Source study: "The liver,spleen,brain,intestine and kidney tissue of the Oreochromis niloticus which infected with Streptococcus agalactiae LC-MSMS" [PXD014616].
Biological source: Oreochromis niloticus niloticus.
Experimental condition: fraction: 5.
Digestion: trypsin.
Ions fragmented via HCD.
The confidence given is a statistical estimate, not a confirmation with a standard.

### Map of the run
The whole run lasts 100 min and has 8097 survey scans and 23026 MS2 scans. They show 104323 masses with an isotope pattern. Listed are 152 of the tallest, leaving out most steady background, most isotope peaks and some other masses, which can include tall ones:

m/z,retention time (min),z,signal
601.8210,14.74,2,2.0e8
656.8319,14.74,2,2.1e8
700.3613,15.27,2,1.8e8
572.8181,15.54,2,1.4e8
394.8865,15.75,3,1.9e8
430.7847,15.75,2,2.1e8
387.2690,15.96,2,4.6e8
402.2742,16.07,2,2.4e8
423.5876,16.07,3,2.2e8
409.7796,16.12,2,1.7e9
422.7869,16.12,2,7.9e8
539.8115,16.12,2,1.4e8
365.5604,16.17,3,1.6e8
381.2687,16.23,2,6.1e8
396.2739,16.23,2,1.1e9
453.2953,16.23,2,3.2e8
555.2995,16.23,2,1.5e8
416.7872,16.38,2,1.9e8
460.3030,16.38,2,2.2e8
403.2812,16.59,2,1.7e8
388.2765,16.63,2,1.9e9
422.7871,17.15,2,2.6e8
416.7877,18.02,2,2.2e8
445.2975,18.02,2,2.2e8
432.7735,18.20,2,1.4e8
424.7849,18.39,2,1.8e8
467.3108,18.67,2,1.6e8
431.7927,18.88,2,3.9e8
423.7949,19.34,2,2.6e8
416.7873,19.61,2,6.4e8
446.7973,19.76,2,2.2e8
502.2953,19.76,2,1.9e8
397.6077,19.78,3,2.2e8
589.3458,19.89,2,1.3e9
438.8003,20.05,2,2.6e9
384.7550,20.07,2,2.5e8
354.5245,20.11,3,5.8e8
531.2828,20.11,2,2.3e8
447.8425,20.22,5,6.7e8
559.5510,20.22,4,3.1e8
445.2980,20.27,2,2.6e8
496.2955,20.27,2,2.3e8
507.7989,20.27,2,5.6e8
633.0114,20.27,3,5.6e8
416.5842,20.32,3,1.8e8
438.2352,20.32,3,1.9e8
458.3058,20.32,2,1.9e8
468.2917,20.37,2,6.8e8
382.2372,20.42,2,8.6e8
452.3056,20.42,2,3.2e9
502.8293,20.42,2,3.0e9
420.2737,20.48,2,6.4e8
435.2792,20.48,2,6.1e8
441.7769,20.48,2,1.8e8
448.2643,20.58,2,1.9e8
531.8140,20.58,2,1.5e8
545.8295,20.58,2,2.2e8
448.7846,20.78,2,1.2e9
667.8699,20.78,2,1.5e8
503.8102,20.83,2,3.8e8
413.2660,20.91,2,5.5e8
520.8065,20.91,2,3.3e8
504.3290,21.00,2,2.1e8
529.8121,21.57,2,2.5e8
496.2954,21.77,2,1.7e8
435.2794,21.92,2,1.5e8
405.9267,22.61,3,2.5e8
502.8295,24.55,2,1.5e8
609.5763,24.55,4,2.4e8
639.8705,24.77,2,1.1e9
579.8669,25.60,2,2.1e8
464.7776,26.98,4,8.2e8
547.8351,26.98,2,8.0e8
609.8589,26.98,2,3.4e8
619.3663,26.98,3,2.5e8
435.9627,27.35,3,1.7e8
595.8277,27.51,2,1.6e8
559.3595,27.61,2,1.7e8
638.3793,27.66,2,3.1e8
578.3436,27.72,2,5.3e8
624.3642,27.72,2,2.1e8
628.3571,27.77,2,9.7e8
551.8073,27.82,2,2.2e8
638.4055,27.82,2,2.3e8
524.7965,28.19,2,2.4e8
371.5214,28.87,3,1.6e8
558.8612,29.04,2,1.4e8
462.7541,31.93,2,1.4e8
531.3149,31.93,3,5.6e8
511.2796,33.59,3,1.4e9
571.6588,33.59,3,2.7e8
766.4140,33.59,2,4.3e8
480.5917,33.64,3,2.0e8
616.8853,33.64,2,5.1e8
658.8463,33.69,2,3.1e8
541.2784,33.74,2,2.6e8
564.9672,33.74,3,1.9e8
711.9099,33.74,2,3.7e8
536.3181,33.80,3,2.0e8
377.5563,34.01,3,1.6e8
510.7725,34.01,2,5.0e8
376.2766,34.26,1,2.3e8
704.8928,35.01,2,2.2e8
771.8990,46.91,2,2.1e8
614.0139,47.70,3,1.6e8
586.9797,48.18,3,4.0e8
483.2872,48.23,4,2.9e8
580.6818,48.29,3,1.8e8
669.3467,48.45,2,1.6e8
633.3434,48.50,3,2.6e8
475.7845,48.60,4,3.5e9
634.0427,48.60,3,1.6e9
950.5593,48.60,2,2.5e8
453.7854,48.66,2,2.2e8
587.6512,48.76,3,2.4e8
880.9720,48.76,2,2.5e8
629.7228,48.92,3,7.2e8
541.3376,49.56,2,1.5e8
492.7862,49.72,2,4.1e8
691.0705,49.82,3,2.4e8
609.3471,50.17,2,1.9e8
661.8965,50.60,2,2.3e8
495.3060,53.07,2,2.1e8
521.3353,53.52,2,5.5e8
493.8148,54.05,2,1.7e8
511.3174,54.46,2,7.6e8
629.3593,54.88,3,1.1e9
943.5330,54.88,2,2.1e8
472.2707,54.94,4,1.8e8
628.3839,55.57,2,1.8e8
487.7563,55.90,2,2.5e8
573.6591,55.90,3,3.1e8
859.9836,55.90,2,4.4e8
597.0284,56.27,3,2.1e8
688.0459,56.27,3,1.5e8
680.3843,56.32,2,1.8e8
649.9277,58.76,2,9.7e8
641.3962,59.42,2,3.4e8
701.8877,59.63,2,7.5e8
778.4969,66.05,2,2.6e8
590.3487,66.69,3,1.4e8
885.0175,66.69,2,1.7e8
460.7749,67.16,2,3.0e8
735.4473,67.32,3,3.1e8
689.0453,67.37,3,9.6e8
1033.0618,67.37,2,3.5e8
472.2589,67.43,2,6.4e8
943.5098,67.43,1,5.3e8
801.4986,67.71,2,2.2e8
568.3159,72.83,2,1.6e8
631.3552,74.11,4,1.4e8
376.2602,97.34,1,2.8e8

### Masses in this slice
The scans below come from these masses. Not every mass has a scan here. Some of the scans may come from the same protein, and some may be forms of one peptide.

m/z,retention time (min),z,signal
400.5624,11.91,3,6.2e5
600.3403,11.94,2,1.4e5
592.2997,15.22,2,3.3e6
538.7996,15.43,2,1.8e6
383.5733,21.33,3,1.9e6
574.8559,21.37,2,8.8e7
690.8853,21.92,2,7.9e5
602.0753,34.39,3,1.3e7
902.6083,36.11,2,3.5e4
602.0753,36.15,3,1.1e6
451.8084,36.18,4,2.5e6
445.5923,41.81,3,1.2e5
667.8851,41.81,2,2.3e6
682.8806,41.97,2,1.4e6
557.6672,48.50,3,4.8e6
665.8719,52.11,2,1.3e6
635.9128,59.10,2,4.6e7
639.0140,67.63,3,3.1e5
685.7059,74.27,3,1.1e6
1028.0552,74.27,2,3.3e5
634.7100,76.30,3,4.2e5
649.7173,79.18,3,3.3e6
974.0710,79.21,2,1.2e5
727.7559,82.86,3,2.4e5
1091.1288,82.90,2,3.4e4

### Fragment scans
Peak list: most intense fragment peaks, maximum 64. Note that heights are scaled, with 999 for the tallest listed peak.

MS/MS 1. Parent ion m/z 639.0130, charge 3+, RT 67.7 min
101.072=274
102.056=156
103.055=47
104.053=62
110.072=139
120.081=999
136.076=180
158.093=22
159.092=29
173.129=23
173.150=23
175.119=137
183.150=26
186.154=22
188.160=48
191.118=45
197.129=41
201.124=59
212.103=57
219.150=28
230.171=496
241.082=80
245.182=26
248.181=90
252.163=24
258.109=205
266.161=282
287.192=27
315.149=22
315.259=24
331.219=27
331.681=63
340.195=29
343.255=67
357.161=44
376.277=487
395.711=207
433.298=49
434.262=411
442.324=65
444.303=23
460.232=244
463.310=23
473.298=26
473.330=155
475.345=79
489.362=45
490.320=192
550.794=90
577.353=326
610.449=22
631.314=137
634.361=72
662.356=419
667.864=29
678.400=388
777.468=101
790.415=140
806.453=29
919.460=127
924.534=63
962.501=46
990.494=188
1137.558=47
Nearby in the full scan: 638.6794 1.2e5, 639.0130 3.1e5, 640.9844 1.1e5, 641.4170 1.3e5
Annotated peaks:
101.072,immonium Q
102.056,immonium E
104.053,immonium M
120.081,immonium F
173.129,int VT-CO
201.124,int VT
230.171,whole tag
258.109,int QE
287.192,b1
357.161,int PMQ
376.277,y1
434.262,b2
473.298,y2-NH3
490.320,y2
577.353,y3
634.361,a4
662.356,b4
678.400,y4
777.468,y5
790.415,b5
919.460,b6
924.534,y6
962.501,a7
990.494,b7
1137.558,b8
Match: [TMT6plex]-GFPMQEAFVTSNK[TMT6plex] as its M+1 isotope [firm, 99%]

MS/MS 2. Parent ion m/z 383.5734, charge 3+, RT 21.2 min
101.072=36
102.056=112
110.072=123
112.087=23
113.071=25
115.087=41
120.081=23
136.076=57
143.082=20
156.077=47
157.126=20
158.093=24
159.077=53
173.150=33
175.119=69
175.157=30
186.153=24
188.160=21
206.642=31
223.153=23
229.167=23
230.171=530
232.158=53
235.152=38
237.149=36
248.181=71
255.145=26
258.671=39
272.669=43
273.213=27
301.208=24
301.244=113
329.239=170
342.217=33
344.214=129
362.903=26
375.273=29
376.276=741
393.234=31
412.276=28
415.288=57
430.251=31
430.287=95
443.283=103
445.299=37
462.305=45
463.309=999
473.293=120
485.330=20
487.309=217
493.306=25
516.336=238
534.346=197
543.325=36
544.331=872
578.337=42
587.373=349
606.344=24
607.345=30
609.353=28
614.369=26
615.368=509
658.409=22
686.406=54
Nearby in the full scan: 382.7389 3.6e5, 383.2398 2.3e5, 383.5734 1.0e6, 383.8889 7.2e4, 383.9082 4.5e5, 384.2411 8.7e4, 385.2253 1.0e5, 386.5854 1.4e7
Annotated peaks:
115.087,int AA-CO
143.082,int AA
159.077,int TG
223.153,y2-H2O 2+
230.171,whole tag
232.158,y2 2+
258.671,y3-H2O 2+
301.244,a1
329.239,b1
376.276,y1
412.276,b2-H2O
430.287,b2
445.299,y2-H2O
463.309,y2
487.309,b3
516.336,y3-H2O
534.346,y3
544.331,b4
587.373,y4-H2O
615.368,b5
658.409,a6
686.406,b6
Match: [TMT6plex]-VTGGAASK[TMT6plex] [firm, 99%]

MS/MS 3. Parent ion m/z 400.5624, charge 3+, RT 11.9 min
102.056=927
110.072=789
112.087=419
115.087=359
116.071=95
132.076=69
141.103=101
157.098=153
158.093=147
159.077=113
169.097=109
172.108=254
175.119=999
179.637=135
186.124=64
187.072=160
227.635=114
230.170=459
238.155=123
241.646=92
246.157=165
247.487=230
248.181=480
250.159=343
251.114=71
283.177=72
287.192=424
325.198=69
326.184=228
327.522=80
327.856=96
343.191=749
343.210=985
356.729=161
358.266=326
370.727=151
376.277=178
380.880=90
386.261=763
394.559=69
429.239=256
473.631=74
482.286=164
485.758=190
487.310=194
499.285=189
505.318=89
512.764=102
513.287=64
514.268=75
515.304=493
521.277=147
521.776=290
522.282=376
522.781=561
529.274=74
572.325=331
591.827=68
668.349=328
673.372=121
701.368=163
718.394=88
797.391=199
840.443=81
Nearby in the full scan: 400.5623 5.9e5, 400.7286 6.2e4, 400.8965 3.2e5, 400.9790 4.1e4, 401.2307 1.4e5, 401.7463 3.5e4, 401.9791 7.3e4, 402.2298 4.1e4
Annotated peaks:
102.056,immonium E
112.087,immonium R-NH3
141.103,int PA-CO
158.093,y1-NH3
159.077,int EG-CO
169.097,int PA
172.108,y3 2+
175.119,y1
187.072,int EG
230.170,whole tag
241.646,y4-NH3 2+
246.157,y2
250.159,y4 2+
287.192,b1
325.198,y3-H2O
326.184,y3-NH3
343.191,y6 2+
343.210,y3
358.266,a2
386.261,b2
394.559,precursor-H2O 3+
429.239,b6 2+
482.286,y4-NH3
487.310,a3
513.287,b8 2+
515.304,b3
572.325,b4
668.349,y6-NH3
673.372,a5
701.368,b5
797.391,y7-NH3
840.443,b6-NH3
Match: [TMT6plex]-GVEGERPAR [firm, 99%]

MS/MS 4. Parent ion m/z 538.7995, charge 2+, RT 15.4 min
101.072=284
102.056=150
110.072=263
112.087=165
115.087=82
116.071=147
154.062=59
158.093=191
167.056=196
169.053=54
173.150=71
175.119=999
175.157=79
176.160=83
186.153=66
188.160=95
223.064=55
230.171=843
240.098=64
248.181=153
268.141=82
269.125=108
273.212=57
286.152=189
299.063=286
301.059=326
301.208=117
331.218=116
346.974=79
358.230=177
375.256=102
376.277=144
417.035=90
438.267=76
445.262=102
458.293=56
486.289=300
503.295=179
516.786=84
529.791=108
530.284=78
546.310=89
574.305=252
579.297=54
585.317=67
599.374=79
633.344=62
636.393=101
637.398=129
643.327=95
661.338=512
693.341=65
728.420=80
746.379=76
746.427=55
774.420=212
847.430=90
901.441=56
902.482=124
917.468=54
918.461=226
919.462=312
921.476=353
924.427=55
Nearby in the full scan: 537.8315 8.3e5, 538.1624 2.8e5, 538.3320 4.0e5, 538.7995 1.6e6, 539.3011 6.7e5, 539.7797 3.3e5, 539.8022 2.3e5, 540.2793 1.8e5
Annotated peaks:
101.072,immonium Q
102.056,immonium E
112.087,immonium R-NH3
158.093,y1-NH3
175.119,y1
230.171,whole tag
286.152,y2-NH3
331.218,b1
445.262,b2
503.295,y4
529.791,precursor-H2O 2+
530.284,precursor-NH3 2+
546.310,a3
574.305,b3
633.344,a4
643.327,b4-H2O
661.338,b4
746.379,y6
746.427,a5
774.420,b5
902.482,b6
Match: [TMT6plex]-TNESIQR [firm, 98%]

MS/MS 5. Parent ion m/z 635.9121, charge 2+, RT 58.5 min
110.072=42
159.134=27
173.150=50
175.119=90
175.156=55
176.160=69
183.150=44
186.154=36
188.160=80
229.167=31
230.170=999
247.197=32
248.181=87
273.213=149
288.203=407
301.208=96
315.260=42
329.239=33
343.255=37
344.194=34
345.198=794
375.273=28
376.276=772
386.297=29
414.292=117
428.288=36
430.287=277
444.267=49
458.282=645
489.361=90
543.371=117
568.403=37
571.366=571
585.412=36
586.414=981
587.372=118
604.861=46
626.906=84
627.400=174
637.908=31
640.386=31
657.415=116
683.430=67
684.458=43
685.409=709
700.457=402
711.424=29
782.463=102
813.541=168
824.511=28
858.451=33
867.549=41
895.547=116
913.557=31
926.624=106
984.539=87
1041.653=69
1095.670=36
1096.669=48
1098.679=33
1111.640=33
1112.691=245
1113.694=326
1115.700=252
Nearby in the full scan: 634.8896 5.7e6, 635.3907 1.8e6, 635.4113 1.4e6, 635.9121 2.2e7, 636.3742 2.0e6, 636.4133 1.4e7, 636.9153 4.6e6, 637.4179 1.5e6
Annotated peaks:
230.170,whole tag
345.198,b1
376.276,y1
430.287,a2
458.282,b2
489.361,y2
543.371,a3
568.403,y3-H2O
571.366,b3
586.414,y3
626.906,precursor-H2O 2+
627.400,precursor-NH3 2+
657.415,a4
683.430,y4-NH3
685.409,b4
700.457,y4
782.463,b5
813.541,y5
867.549,a6
895.547,b6
926.624,y6
Match: [TMT6plex]-DLLNPIK[TMT6plex] [firm, 99%]

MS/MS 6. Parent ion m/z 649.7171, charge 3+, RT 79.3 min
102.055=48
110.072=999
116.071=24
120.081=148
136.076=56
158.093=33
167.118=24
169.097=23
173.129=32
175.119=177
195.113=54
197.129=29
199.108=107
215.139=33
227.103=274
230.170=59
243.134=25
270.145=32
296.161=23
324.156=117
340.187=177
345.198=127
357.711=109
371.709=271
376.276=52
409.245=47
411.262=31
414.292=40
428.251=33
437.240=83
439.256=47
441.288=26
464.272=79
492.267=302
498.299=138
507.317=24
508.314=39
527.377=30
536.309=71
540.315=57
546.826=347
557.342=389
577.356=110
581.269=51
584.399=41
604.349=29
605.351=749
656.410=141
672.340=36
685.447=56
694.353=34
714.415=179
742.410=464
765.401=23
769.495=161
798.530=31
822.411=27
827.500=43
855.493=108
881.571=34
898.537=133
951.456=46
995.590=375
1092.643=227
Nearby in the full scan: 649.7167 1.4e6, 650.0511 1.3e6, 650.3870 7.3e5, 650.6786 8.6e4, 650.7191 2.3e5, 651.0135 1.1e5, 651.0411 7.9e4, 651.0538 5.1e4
Annotated peaks:
102.055,immonium E
110.072,immonium H
120.081,immonium F
158.093,y1-NH3
167.118,int PP-CO
169.097,int PA
175.119,y1
195.113,int PP
197.129,int VP
199.108,int PE-CO
215.139,int TL
227.103,int PE
230.170,whole tag
243.134,int EI
270.145,int PAT
324.156,int PPE
340.187,int PEI
345.198,b1
371.709,b4 2+
428.251,b5 2+
437.240,int LPPE
439.256,int PEIV
464.272,a2
492.267,b2
498.299,y9 2+
536.309,int PPEIV
540.315,y5-NH3
546.826,y10 2+
557.342,y5
577.356,a3
605.351,b3
656.410,y6
714.415,a4
742.410,b4
769.495,y7
827.500,a5
855.493,b5
898.537,y8
995.590,y9
1092.643,y10
Match: [TMT6plex]-DFLHLPPEIVPATLR [firm, 99%]

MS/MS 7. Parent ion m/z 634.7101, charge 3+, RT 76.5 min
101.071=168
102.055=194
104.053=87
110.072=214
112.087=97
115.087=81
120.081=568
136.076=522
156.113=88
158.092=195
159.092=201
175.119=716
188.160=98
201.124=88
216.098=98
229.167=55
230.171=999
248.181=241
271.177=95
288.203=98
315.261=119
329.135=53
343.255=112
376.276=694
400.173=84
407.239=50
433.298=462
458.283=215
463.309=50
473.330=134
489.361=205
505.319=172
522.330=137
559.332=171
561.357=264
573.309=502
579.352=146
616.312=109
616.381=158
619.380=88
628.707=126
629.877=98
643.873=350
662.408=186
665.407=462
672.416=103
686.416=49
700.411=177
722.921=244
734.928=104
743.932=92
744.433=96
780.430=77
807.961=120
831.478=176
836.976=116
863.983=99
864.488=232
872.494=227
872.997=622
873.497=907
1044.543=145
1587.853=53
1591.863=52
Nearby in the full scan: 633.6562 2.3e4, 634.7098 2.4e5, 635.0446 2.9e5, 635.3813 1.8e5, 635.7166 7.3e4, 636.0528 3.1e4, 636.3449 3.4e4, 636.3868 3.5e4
Annotated peaks:
101.071,immonium Q
102.055,immonium E
112.087,immonium R-NH3
158.092,y1-NH3
175.119,y1
230.171,whole tag
271.177,y2-NH3
288.203,y2
315.261,a1
343.255,b1
458.283,b2
522.330,b5 2+
573.309,b3
579.352,b6 2+
616.381,y5
628.707,precursor-H2O 3+
643.873,b7 2+
665.407,y9 2+
700.411,b8 2+
722.921,y10 2+
734.928,b9-H2O 2+
743.932,b9 2+
744.433,b9 2+ M+1
780.430,y11 2+
807.961,b10 2+
Match: [TMT6plex]-LDDLK[TMT6plex]NELSQLR [firm, 99%]

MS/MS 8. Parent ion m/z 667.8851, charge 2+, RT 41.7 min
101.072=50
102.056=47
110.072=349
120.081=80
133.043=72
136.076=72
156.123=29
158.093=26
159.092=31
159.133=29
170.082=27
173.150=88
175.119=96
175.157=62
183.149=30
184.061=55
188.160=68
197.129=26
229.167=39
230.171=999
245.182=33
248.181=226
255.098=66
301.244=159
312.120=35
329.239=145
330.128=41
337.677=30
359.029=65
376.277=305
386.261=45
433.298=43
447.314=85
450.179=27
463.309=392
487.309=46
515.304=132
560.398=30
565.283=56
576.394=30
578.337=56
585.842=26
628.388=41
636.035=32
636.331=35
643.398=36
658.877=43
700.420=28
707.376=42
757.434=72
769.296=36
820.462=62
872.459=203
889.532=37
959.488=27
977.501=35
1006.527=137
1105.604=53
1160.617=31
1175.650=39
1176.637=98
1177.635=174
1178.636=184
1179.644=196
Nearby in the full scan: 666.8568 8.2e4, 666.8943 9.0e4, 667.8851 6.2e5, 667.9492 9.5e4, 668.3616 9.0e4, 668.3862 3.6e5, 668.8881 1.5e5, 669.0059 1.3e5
Annotated peaks:
102.056,immonium E
230.171,whole tag
301.244,a1
329.239,b1
376.277,y1
386.261,b2
463.309,y2
487.309,a3
515.304,b3
578.337,y3
628.388,b4
658.877,precursor-H2O 2+
707.376,y4
757.434,b5
820.462,y5
872.459,b6
959.488,b7
1006.527,y7
Match: [TMT6plex]-VGELEDSK[TMT6plex] [firm, 99%]

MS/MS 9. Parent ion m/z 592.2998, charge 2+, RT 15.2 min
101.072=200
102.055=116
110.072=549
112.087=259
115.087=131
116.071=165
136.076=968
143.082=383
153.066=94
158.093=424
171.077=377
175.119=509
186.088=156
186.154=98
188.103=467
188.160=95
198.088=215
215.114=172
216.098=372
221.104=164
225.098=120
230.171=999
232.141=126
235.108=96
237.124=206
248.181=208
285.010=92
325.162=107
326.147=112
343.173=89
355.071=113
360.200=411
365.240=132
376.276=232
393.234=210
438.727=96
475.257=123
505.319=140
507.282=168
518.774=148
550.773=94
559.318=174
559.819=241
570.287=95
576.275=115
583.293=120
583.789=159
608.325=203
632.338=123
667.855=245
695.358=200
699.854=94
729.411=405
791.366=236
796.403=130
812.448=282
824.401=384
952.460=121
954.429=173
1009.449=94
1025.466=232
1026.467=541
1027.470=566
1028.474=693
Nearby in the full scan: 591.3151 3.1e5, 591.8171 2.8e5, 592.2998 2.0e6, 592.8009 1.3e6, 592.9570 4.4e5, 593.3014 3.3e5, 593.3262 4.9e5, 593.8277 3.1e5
Annotated peaks:
101.072,immonium Q
102.055,immonium E
112.087,immonium R-NH3
136.076,immonium Y
158.093,y1-NH3
175.119,y1
215.114,y2-NH3
230.171,whole tag
232.141,y2
343.173,y3-NH3
360.200,y3
365.240,a1
393.234,b1
507.282,b2
576.275,y5
583.293,precursor-H2O 2+
583.789,precursor-NH3 2+
608.325,b3
695.358,b4
791.366,y7
796.403,a5
824.401,b5
952.460,b6
Match: [TMT6plex]-YNTSEQGR [firm, 99%]

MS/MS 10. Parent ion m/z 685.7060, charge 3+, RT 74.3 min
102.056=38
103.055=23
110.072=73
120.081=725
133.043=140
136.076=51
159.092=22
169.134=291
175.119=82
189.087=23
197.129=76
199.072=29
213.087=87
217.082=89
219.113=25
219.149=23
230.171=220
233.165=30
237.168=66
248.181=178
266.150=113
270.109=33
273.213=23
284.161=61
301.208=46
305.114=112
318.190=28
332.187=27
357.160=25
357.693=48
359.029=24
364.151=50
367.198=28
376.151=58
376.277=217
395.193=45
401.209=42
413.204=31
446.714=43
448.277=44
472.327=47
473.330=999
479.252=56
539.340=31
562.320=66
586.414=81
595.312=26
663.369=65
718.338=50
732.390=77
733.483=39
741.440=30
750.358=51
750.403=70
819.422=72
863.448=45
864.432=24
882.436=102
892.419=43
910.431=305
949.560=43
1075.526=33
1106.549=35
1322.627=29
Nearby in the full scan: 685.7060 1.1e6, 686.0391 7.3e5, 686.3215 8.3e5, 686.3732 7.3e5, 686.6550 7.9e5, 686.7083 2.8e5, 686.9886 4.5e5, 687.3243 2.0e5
Annotated peaks:
102.056,immonium E
120.081,immonium F
133.043,immonium C(cam)
169.134,int PV-CO
189.087,int TS
197.129,int PV
199.072,int SE-H2O
217.082,int SE
230.171,whole tag
237.168,y2 2+
266.150,int PVS-H2O
273.213,a1
284.161,int PVS
301.208,b1
357.160,int C[Carbamidomethyl]PV
364.151,int SEF
376.277,y1
413.204,int PVSE
448.277,b2
473.330,y2
562.320,b3
586.414,y3
663.369,b4
732.390,b5-H2O
733.483,y4
750.403,b5
882.436,a6
892.419,b6-H2O
910.431,b6
949.560,y6
1106.549,b8
1322.627,b10
Match: [TMT6plex]-AFNTSC[Carbamidomethyl]PVSEFIPK[TMT6plex] [firm, 99%]

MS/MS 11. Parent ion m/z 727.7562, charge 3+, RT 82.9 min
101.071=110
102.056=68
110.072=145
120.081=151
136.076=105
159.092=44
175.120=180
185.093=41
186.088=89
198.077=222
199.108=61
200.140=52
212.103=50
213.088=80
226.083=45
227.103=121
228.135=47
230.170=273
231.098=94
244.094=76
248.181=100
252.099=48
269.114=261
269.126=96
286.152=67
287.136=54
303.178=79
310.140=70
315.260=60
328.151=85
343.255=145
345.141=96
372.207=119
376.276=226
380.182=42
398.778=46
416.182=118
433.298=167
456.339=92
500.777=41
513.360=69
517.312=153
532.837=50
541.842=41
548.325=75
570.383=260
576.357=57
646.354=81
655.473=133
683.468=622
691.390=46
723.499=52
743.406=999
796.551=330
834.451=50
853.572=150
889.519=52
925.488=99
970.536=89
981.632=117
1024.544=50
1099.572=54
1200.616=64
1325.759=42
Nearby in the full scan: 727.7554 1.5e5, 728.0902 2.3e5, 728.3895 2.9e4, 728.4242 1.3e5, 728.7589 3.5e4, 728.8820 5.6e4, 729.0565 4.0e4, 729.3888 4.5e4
Annotated peaks:
101.071,immonium Q
102.056,immonium E
175.120,y1
186.088,int GQ
199.108,int PE-CO
200.140,int NI-CO
213.088,int TE-H2O
226.083,int EN-H2O
227.103,int PE
228.135,int NI
230.170,whole tag
231.098,int TE
244.094,int EN
269.126,int GQT-H2O
286.152,y2-NH3
287.136,int GQT
303.178,y2
310.140,int PET-H2O
315.260,a1
328.151,int PET
343.255,b1
345.141,int TEN
372.207,y6 2+
416.182,int GQTE
456.339,b2
513.360,b3
517.312,y4
570.383,b4
646.354,y5
655.473,a5
683.468,b5
743.406,y6
796.551,b6
853.572,b7
970.536,y8
981.632,b8
1099.572,y9
1200.616,y10
1325.759,b11
Match: [TMT6plex]-LLGGLLGQTENIPETIQR [firm, 99%]

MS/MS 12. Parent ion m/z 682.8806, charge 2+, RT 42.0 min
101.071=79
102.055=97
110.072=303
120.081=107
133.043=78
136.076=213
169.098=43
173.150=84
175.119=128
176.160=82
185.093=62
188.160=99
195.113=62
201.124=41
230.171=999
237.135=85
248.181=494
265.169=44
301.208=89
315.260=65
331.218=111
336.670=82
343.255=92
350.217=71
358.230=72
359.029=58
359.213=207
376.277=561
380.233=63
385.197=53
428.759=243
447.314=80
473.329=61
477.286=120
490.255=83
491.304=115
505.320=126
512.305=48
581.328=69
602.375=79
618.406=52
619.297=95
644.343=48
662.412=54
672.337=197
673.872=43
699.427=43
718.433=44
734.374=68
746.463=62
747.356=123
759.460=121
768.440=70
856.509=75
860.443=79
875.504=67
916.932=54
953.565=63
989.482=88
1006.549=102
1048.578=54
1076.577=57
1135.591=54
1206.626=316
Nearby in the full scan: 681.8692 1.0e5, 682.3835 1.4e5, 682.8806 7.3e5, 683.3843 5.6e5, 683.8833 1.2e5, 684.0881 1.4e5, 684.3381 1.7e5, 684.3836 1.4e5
Annotated peaks:
101.071,immonium Q
102.055,immonium E
230.171,whole tag
331.218,a1
359.213,b1
376.277,y1
490.255,b2
505.320,y2
618.406,y3
619.297,b3
673.872,precursor-H2O 2+
746.463,y4
747.356,b4
860.443,b5
875.504,y5
989.482,b6
1006.549,y6
Match: [TMT6plex]-EMEQLEK[TMT6plex] [firm, 99%]

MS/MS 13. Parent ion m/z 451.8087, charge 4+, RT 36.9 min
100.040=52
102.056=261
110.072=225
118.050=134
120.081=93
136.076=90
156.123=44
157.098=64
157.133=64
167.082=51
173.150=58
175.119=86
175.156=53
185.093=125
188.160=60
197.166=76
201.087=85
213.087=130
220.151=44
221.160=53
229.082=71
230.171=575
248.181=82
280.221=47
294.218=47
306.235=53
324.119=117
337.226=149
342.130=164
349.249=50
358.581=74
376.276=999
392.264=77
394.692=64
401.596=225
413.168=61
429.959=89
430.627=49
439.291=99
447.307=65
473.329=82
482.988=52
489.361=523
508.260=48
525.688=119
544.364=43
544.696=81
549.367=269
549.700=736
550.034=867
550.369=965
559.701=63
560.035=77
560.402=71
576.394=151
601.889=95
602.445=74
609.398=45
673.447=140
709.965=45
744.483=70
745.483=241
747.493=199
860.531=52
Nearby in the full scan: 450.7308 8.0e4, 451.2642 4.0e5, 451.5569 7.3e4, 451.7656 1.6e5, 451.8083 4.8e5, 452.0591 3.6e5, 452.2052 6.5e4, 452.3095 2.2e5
Annotated peaks:
102.056,immonium E
230.171,whole tag
294.218,b1 2+
358.581,b3 3+
376.276,y1
401.596,b4 3+
439.291,b5 3+
447.307,precursor-H2O 4+
489.361,y2
601.889,b4 2+
602.445,y3
609.398,y6 2+
860.531,y5
Match: [TMT6plex]-K[TMT6plex]K[TMT6plex]EELLK[TMT6plex] [good, 90%]

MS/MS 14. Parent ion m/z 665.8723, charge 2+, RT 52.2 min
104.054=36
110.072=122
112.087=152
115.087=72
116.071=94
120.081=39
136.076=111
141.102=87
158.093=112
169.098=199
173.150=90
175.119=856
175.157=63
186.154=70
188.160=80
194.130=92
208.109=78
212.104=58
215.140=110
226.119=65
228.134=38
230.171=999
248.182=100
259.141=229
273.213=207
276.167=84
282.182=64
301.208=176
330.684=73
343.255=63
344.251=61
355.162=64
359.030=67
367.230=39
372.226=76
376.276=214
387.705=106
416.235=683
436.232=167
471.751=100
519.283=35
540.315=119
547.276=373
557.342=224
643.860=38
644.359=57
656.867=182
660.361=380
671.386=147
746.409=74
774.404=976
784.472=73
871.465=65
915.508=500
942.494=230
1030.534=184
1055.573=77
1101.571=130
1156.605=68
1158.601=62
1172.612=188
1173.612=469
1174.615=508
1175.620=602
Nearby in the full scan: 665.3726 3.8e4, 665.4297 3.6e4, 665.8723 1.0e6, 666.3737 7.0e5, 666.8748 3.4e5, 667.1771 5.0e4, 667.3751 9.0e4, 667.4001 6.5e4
Annotated peaks:
104.054,immonium M
112.087,immonium R-NH3
141.102,int PA-CO
158.093,y1-NH3
169.098,int PA
175.119,y1
212.104,int NP
215.140,int LT
228.134,int LN
230.171,whole tag
259.141,y2-NH3
273.213,a1
276.167,y2
282.182,int PAL
301.208,b1
372.226,y3-NH3
416.235,b2
519.283,a3
540.315,y5-NH3
547.276,b3
557.342,y5
656.867,precursor-H2O 2+
660.361,b4
671.386,y6
746.409,a5
774.404,b5
784.472,y7
915.508,y8
942.494,b7
1030.534,y9
1055.573,b8
Match: [TMT6plex]-ADMLNPALTR [firm, 99%]

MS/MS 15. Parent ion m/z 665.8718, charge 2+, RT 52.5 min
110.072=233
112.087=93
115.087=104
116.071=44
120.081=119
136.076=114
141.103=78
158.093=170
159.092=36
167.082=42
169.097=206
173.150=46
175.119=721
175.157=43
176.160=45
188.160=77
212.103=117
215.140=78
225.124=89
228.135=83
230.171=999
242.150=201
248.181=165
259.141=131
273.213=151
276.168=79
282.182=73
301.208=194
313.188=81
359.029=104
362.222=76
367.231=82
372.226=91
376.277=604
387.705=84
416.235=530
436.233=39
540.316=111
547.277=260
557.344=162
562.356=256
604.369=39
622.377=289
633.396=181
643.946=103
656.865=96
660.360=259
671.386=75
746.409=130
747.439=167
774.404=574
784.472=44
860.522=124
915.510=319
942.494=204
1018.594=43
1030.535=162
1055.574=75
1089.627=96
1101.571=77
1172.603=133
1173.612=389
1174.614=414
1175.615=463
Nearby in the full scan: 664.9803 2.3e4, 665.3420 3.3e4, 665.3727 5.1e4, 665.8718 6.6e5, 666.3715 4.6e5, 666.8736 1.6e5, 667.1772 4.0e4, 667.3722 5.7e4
The same precursor as scan 14 and at about the same time. Recurring here: scan 14's b8, y1, y2, y5, y6, y7, y8 and y9.
Annotated peaks:
112.087,immonium R-NH3
158.093,y1-NH3
175.119,y1
230.171,whole tag
259.141,y2-NH3
273.213,a1
276.168,y2
282.182,int PAL
301.208,b1
372.226,y3-NH3
416.235,b2
540.316,y5-NH3
547.277,b3
557.344,y5
656.865,precursor-H2O 2+
660.360,b4
671.386,y6
746.409,a5
774.404,b5
784.472,y7
915.510,y8
942.494,b7
1030.535,y9
1055.574,b8
Match: [TMT6plex]-ADMLNPALTR [firm, 99%]

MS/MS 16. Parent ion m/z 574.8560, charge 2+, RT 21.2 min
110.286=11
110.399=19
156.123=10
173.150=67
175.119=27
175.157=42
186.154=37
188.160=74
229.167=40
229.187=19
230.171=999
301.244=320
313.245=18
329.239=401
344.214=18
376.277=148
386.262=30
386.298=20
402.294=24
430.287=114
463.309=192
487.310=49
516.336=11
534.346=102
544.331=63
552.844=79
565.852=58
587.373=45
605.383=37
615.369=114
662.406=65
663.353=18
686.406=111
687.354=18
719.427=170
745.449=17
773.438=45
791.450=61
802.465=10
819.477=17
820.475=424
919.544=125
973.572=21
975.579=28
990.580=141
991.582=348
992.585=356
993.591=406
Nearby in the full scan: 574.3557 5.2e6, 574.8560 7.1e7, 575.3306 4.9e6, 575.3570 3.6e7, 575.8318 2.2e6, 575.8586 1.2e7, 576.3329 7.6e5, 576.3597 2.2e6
The same neutral mass as scan 2, in a different charge state and at about the same time. Recurring here: that scan's b2, b3, b4, b5, b6, y1, y2 and y3.
Annotated peaks:
230.171,whole tag
301.244,a1
329.239,b1
376.277,y1
402.294,a2
430.287,b2
463.309,y2
487.310,b3
516.336,y3-H2O
534.346,y3
544.331,b4
565.852,precursor-H2O 2+
587.373,y4-H2O
605.383,y4
615.369,b5
662.406,y5
686.406,b6
719.427,y6
773.438,b7
802.465,y7-H2O
820.475,y7
Match: [TMT6plex]-VTGGAASK[TMT6plex] [firm, 99%]

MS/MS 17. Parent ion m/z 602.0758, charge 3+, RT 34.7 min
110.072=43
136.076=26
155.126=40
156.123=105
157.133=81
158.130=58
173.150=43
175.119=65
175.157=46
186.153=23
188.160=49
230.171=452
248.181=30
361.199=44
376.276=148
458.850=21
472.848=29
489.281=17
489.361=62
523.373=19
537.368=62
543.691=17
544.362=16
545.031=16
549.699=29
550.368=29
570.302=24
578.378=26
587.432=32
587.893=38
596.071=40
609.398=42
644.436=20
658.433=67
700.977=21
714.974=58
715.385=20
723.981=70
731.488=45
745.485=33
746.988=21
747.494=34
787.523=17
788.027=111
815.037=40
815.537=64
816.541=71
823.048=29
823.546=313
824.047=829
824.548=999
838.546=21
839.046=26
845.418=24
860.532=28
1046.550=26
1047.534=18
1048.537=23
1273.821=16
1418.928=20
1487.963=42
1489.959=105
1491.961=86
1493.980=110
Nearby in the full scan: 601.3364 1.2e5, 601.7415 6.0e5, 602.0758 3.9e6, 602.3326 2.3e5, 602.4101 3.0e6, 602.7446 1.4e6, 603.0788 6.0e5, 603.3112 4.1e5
The same neutral mass as scan 13, at another charge, but 2 min earlier. The peaks in common include that scan's y1, y2, y5 and y6 2+.
Annotated peaks:
230.171,whole tag
376.276,y1
472.848,b2 2+
489.361,y2
537.368,b3 2+
587.432,b1
596.071,precursor-H2O 3+
609.398,y6 2+
658.433,b5 2+
714.974,b6 2+
731.488,y4
860.532,y5
Match: [TMT6plex]-K[TMT6plex]K[TMT6plex]EELLK[TMT6plex] [fair, 80%]; or none of these [speculative, 20%]

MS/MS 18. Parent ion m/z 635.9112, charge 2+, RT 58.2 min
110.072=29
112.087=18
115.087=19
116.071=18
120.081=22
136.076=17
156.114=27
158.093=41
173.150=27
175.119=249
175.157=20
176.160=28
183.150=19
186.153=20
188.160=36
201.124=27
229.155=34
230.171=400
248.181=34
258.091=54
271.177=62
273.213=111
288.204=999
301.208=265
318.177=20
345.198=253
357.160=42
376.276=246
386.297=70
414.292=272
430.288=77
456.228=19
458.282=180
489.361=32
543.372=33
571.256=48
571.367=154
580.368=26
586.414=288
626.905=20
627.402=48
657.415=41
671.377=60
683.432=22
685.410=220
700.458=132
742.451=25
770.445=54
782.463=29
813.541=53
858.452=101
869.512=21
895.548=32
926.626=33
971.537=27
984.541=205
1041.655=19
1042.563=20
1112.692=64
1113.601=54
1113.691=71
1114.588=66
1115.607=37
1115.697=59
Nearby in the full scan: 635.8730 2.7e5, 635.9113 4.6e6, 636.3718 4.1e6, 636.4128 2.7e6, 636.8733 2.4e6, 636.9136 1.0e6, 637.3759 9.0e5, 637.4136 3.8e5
The same precursor as scan 5 and at about the same time. The peaks in common include scan 5's b5, b6, y1, y2, y3, y4, y5 and y6.
Annotated peaks:
230.171,whole tag
345.198,b1
376.276,y1
430.288,a2
458.282,b2
489.361,y2
543.372,a3
571.367,b3
586.414,y3
626.905,precursor-H2O 2+
627.402,precursor-NH3 2+
657.415,a4
683.432,y4-NH3
685.410,b4
700.458,y4
782.463,b5
813.541,y5
895.548,b6
926.626,y6
Match: [TMT6plex]-DLLNPIK[TMT6plex] [firm, 99%]

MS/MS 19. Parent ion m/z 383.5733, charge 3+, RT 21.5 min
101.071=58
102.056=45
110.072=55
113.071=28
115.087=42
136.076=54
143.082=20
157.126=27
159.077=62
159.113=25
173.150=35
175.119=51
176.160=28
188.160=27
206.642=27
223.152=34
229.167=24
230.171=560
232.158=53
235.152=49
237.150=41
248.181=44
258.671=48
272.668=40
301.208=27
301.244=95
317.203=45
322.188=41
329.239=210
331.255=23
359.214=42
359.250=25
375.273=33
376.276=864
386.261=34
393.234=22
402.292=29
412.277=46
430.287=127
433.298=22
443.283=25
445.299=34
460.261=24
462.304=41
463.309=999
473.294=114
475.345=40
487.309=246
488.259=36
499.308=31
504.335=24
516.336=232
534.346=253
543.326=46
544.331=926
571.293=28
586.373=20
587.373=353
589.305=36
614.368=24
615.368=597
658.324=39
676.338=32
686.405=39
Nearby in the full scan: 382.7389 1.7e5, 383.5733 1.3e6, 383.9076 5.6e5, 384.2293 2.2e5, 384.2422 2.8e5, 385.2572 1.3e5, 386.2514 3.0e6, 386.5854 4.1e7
Same precursor as scan 2 and at about the same time. Shared peaks include scan 2's b3, b4, b5, b6, y1, y2, y2 2+ and y3.
Annotated peaks:
115.087,int AA-CO
143.082,int AA
159.077,int TG
223.152,y2-H2O 2+
230.171,whole tag
232.158,y2 2+
258.671,y3-H2O 2+
301.244,a1
329.239,b1
359.250,y1-NH3
376.276,y1
402.292,a2
412.277,b2-H2O
430.287,b2
445.299,y2-H2O
463.309,y2
487.309,b3
516.336,y3-H2O
534.346,y3
544.331,b4
587.373,y4-H2O
615.368,b5
686.405,b6
Match: [TMT6plex]-VTGGAASK[TMT6plex] [firm, 99%]

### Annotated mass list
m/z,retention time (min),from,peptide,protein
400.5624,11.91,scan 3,[TMT6plex]-GVEGERPAR,RPS10
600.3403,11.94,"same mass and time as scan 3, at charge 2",[TMT6plex]-GVEGERPAR,RPS10
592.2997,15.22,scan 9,[TMT6plex]-YNTSEQGR,NACHT domain-containing protein (A0A669D5D5)
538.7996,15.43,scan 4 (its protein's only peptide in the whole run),[TMT6plex]-TNESIQR,RASA1 (rests on one peptide)
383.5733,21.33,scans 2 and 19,[TMT6plex]-VTGGAASK[TMT6plex],RPL35
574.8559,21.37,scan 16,[TMT6plex]-VTGGAASK[TMT6plex],RPL35
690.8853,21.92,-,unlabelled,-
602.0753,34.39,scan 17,[TMT6plex]-K[TMT6plex]K[TMT6plex]EELLK[TMT6plex] (uncertain),"RPL35, if the peptide is right"
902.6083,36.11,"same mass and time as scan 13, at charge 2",[TMT6plex]-K[TMT6plex]K[TMT6plex]EELLK[TMT6plex],RPL35
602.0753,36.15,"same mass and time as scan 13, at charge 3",[TMT6plex]-K[TMT6plex]K[TMT6plex]EELLK[TMT6plex],RPL35
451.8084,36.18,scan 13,[TMT6plex]-K[TMT6plex]K[TMT6plex]EELLK[TMT6plex],RPL35
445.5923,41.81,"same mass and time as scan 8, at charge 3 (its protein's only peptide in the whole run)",[TMT6plex]-VGELEDSK[TMT6plex],RWDD4 (rests on one peptide)
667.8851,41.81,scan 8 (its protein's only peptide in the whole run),[TMT6plex]-VGELEDSK[TMT6plex],RWDD4 (rests on one peptide)
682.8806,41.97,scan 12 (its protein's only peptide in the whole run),[TMT6plex]-EMEQLEK[TMT6plex],PLCB4 (rests on one peptide)
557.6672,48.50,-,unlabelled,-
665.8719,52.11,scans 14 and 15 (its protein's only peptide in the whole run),[TMT6plex]-ADMLNPALTR,SERPINE2 (rests on one peptide)
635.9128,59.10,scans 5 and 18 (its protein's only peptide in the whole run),[TMT6plex]-DLLNPIK[TMT6plex],PPA1 (rests on one peptide)
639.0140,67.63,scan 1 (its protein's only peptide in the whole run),[TMT6plex]-GFPMQEAFVTSNK[TMT6plex] as its M+1 isotope,SERPINE2 (rests on one peptide)
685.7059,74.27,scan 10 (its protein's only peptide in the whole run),[TMT6plex]-AFNTSC[Carbamidomethyl]PVSEFIPK[TMT6plex],FAHD1 (rests on one peptide)
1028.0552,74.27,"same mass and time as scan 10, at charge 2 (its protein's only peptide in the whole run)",[TMT6plex]-AFNTSC[Carbamidomethyl]PVSEFIPK[TMT6plex],FAHD1 (rests on one peptide)
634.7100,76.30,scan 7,[TMT6plex]-LDDLK[TMT6plex]NELSQLR,RPL35
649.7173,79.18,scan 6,[TMT6plex]-DFLHLPPEIVPATLR,RPS10
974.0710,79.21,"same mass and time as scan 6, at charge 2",[TMT6plex]-DFLHLPPEIVPATLR,RPS10
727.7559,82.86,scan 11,[TMT6plex]-LLGGLLGQTENIPETIQR,NACHT domain-containing protein (A0A669D5D5)
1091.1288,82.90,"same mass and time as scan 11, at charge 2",[TMT6plex]-LLGGLLGQTENIPETIQR,NACHT domain-containing protein (A0A669D5D5)

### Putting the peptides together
- Scans 1, 14 and 15: 2 peptides of Serpin peptidase inhibitor, clade E (nexin, plasminogen activator inhibitor type 1), member 2 (SERPINE2, I3JXD9). These scans cover residues 136-148 and 188-197 of its 413 residues.
- Scans 2, 7, 13, 16 and 19: 3 peptides of Large ribosomal subunit protein uL29 (RPL35, A0A669DQU4). These scans cover residues 28-34, 36-47 and 51-58 of its 138 residues. Scan 17 may belong here too.
- Scans 3 and 6: 2 peptides of Ribosomal protein S10 (RPS10, I3KBR8). These scans cover residues 83-97 and 111-119 of its 168 residues.
- Scans 9 and 11: 2 peptides of NACHT domain-containing protein (A0A669D5D5). These scans cover residues 747-764 and 842-849 of its 1241 residues.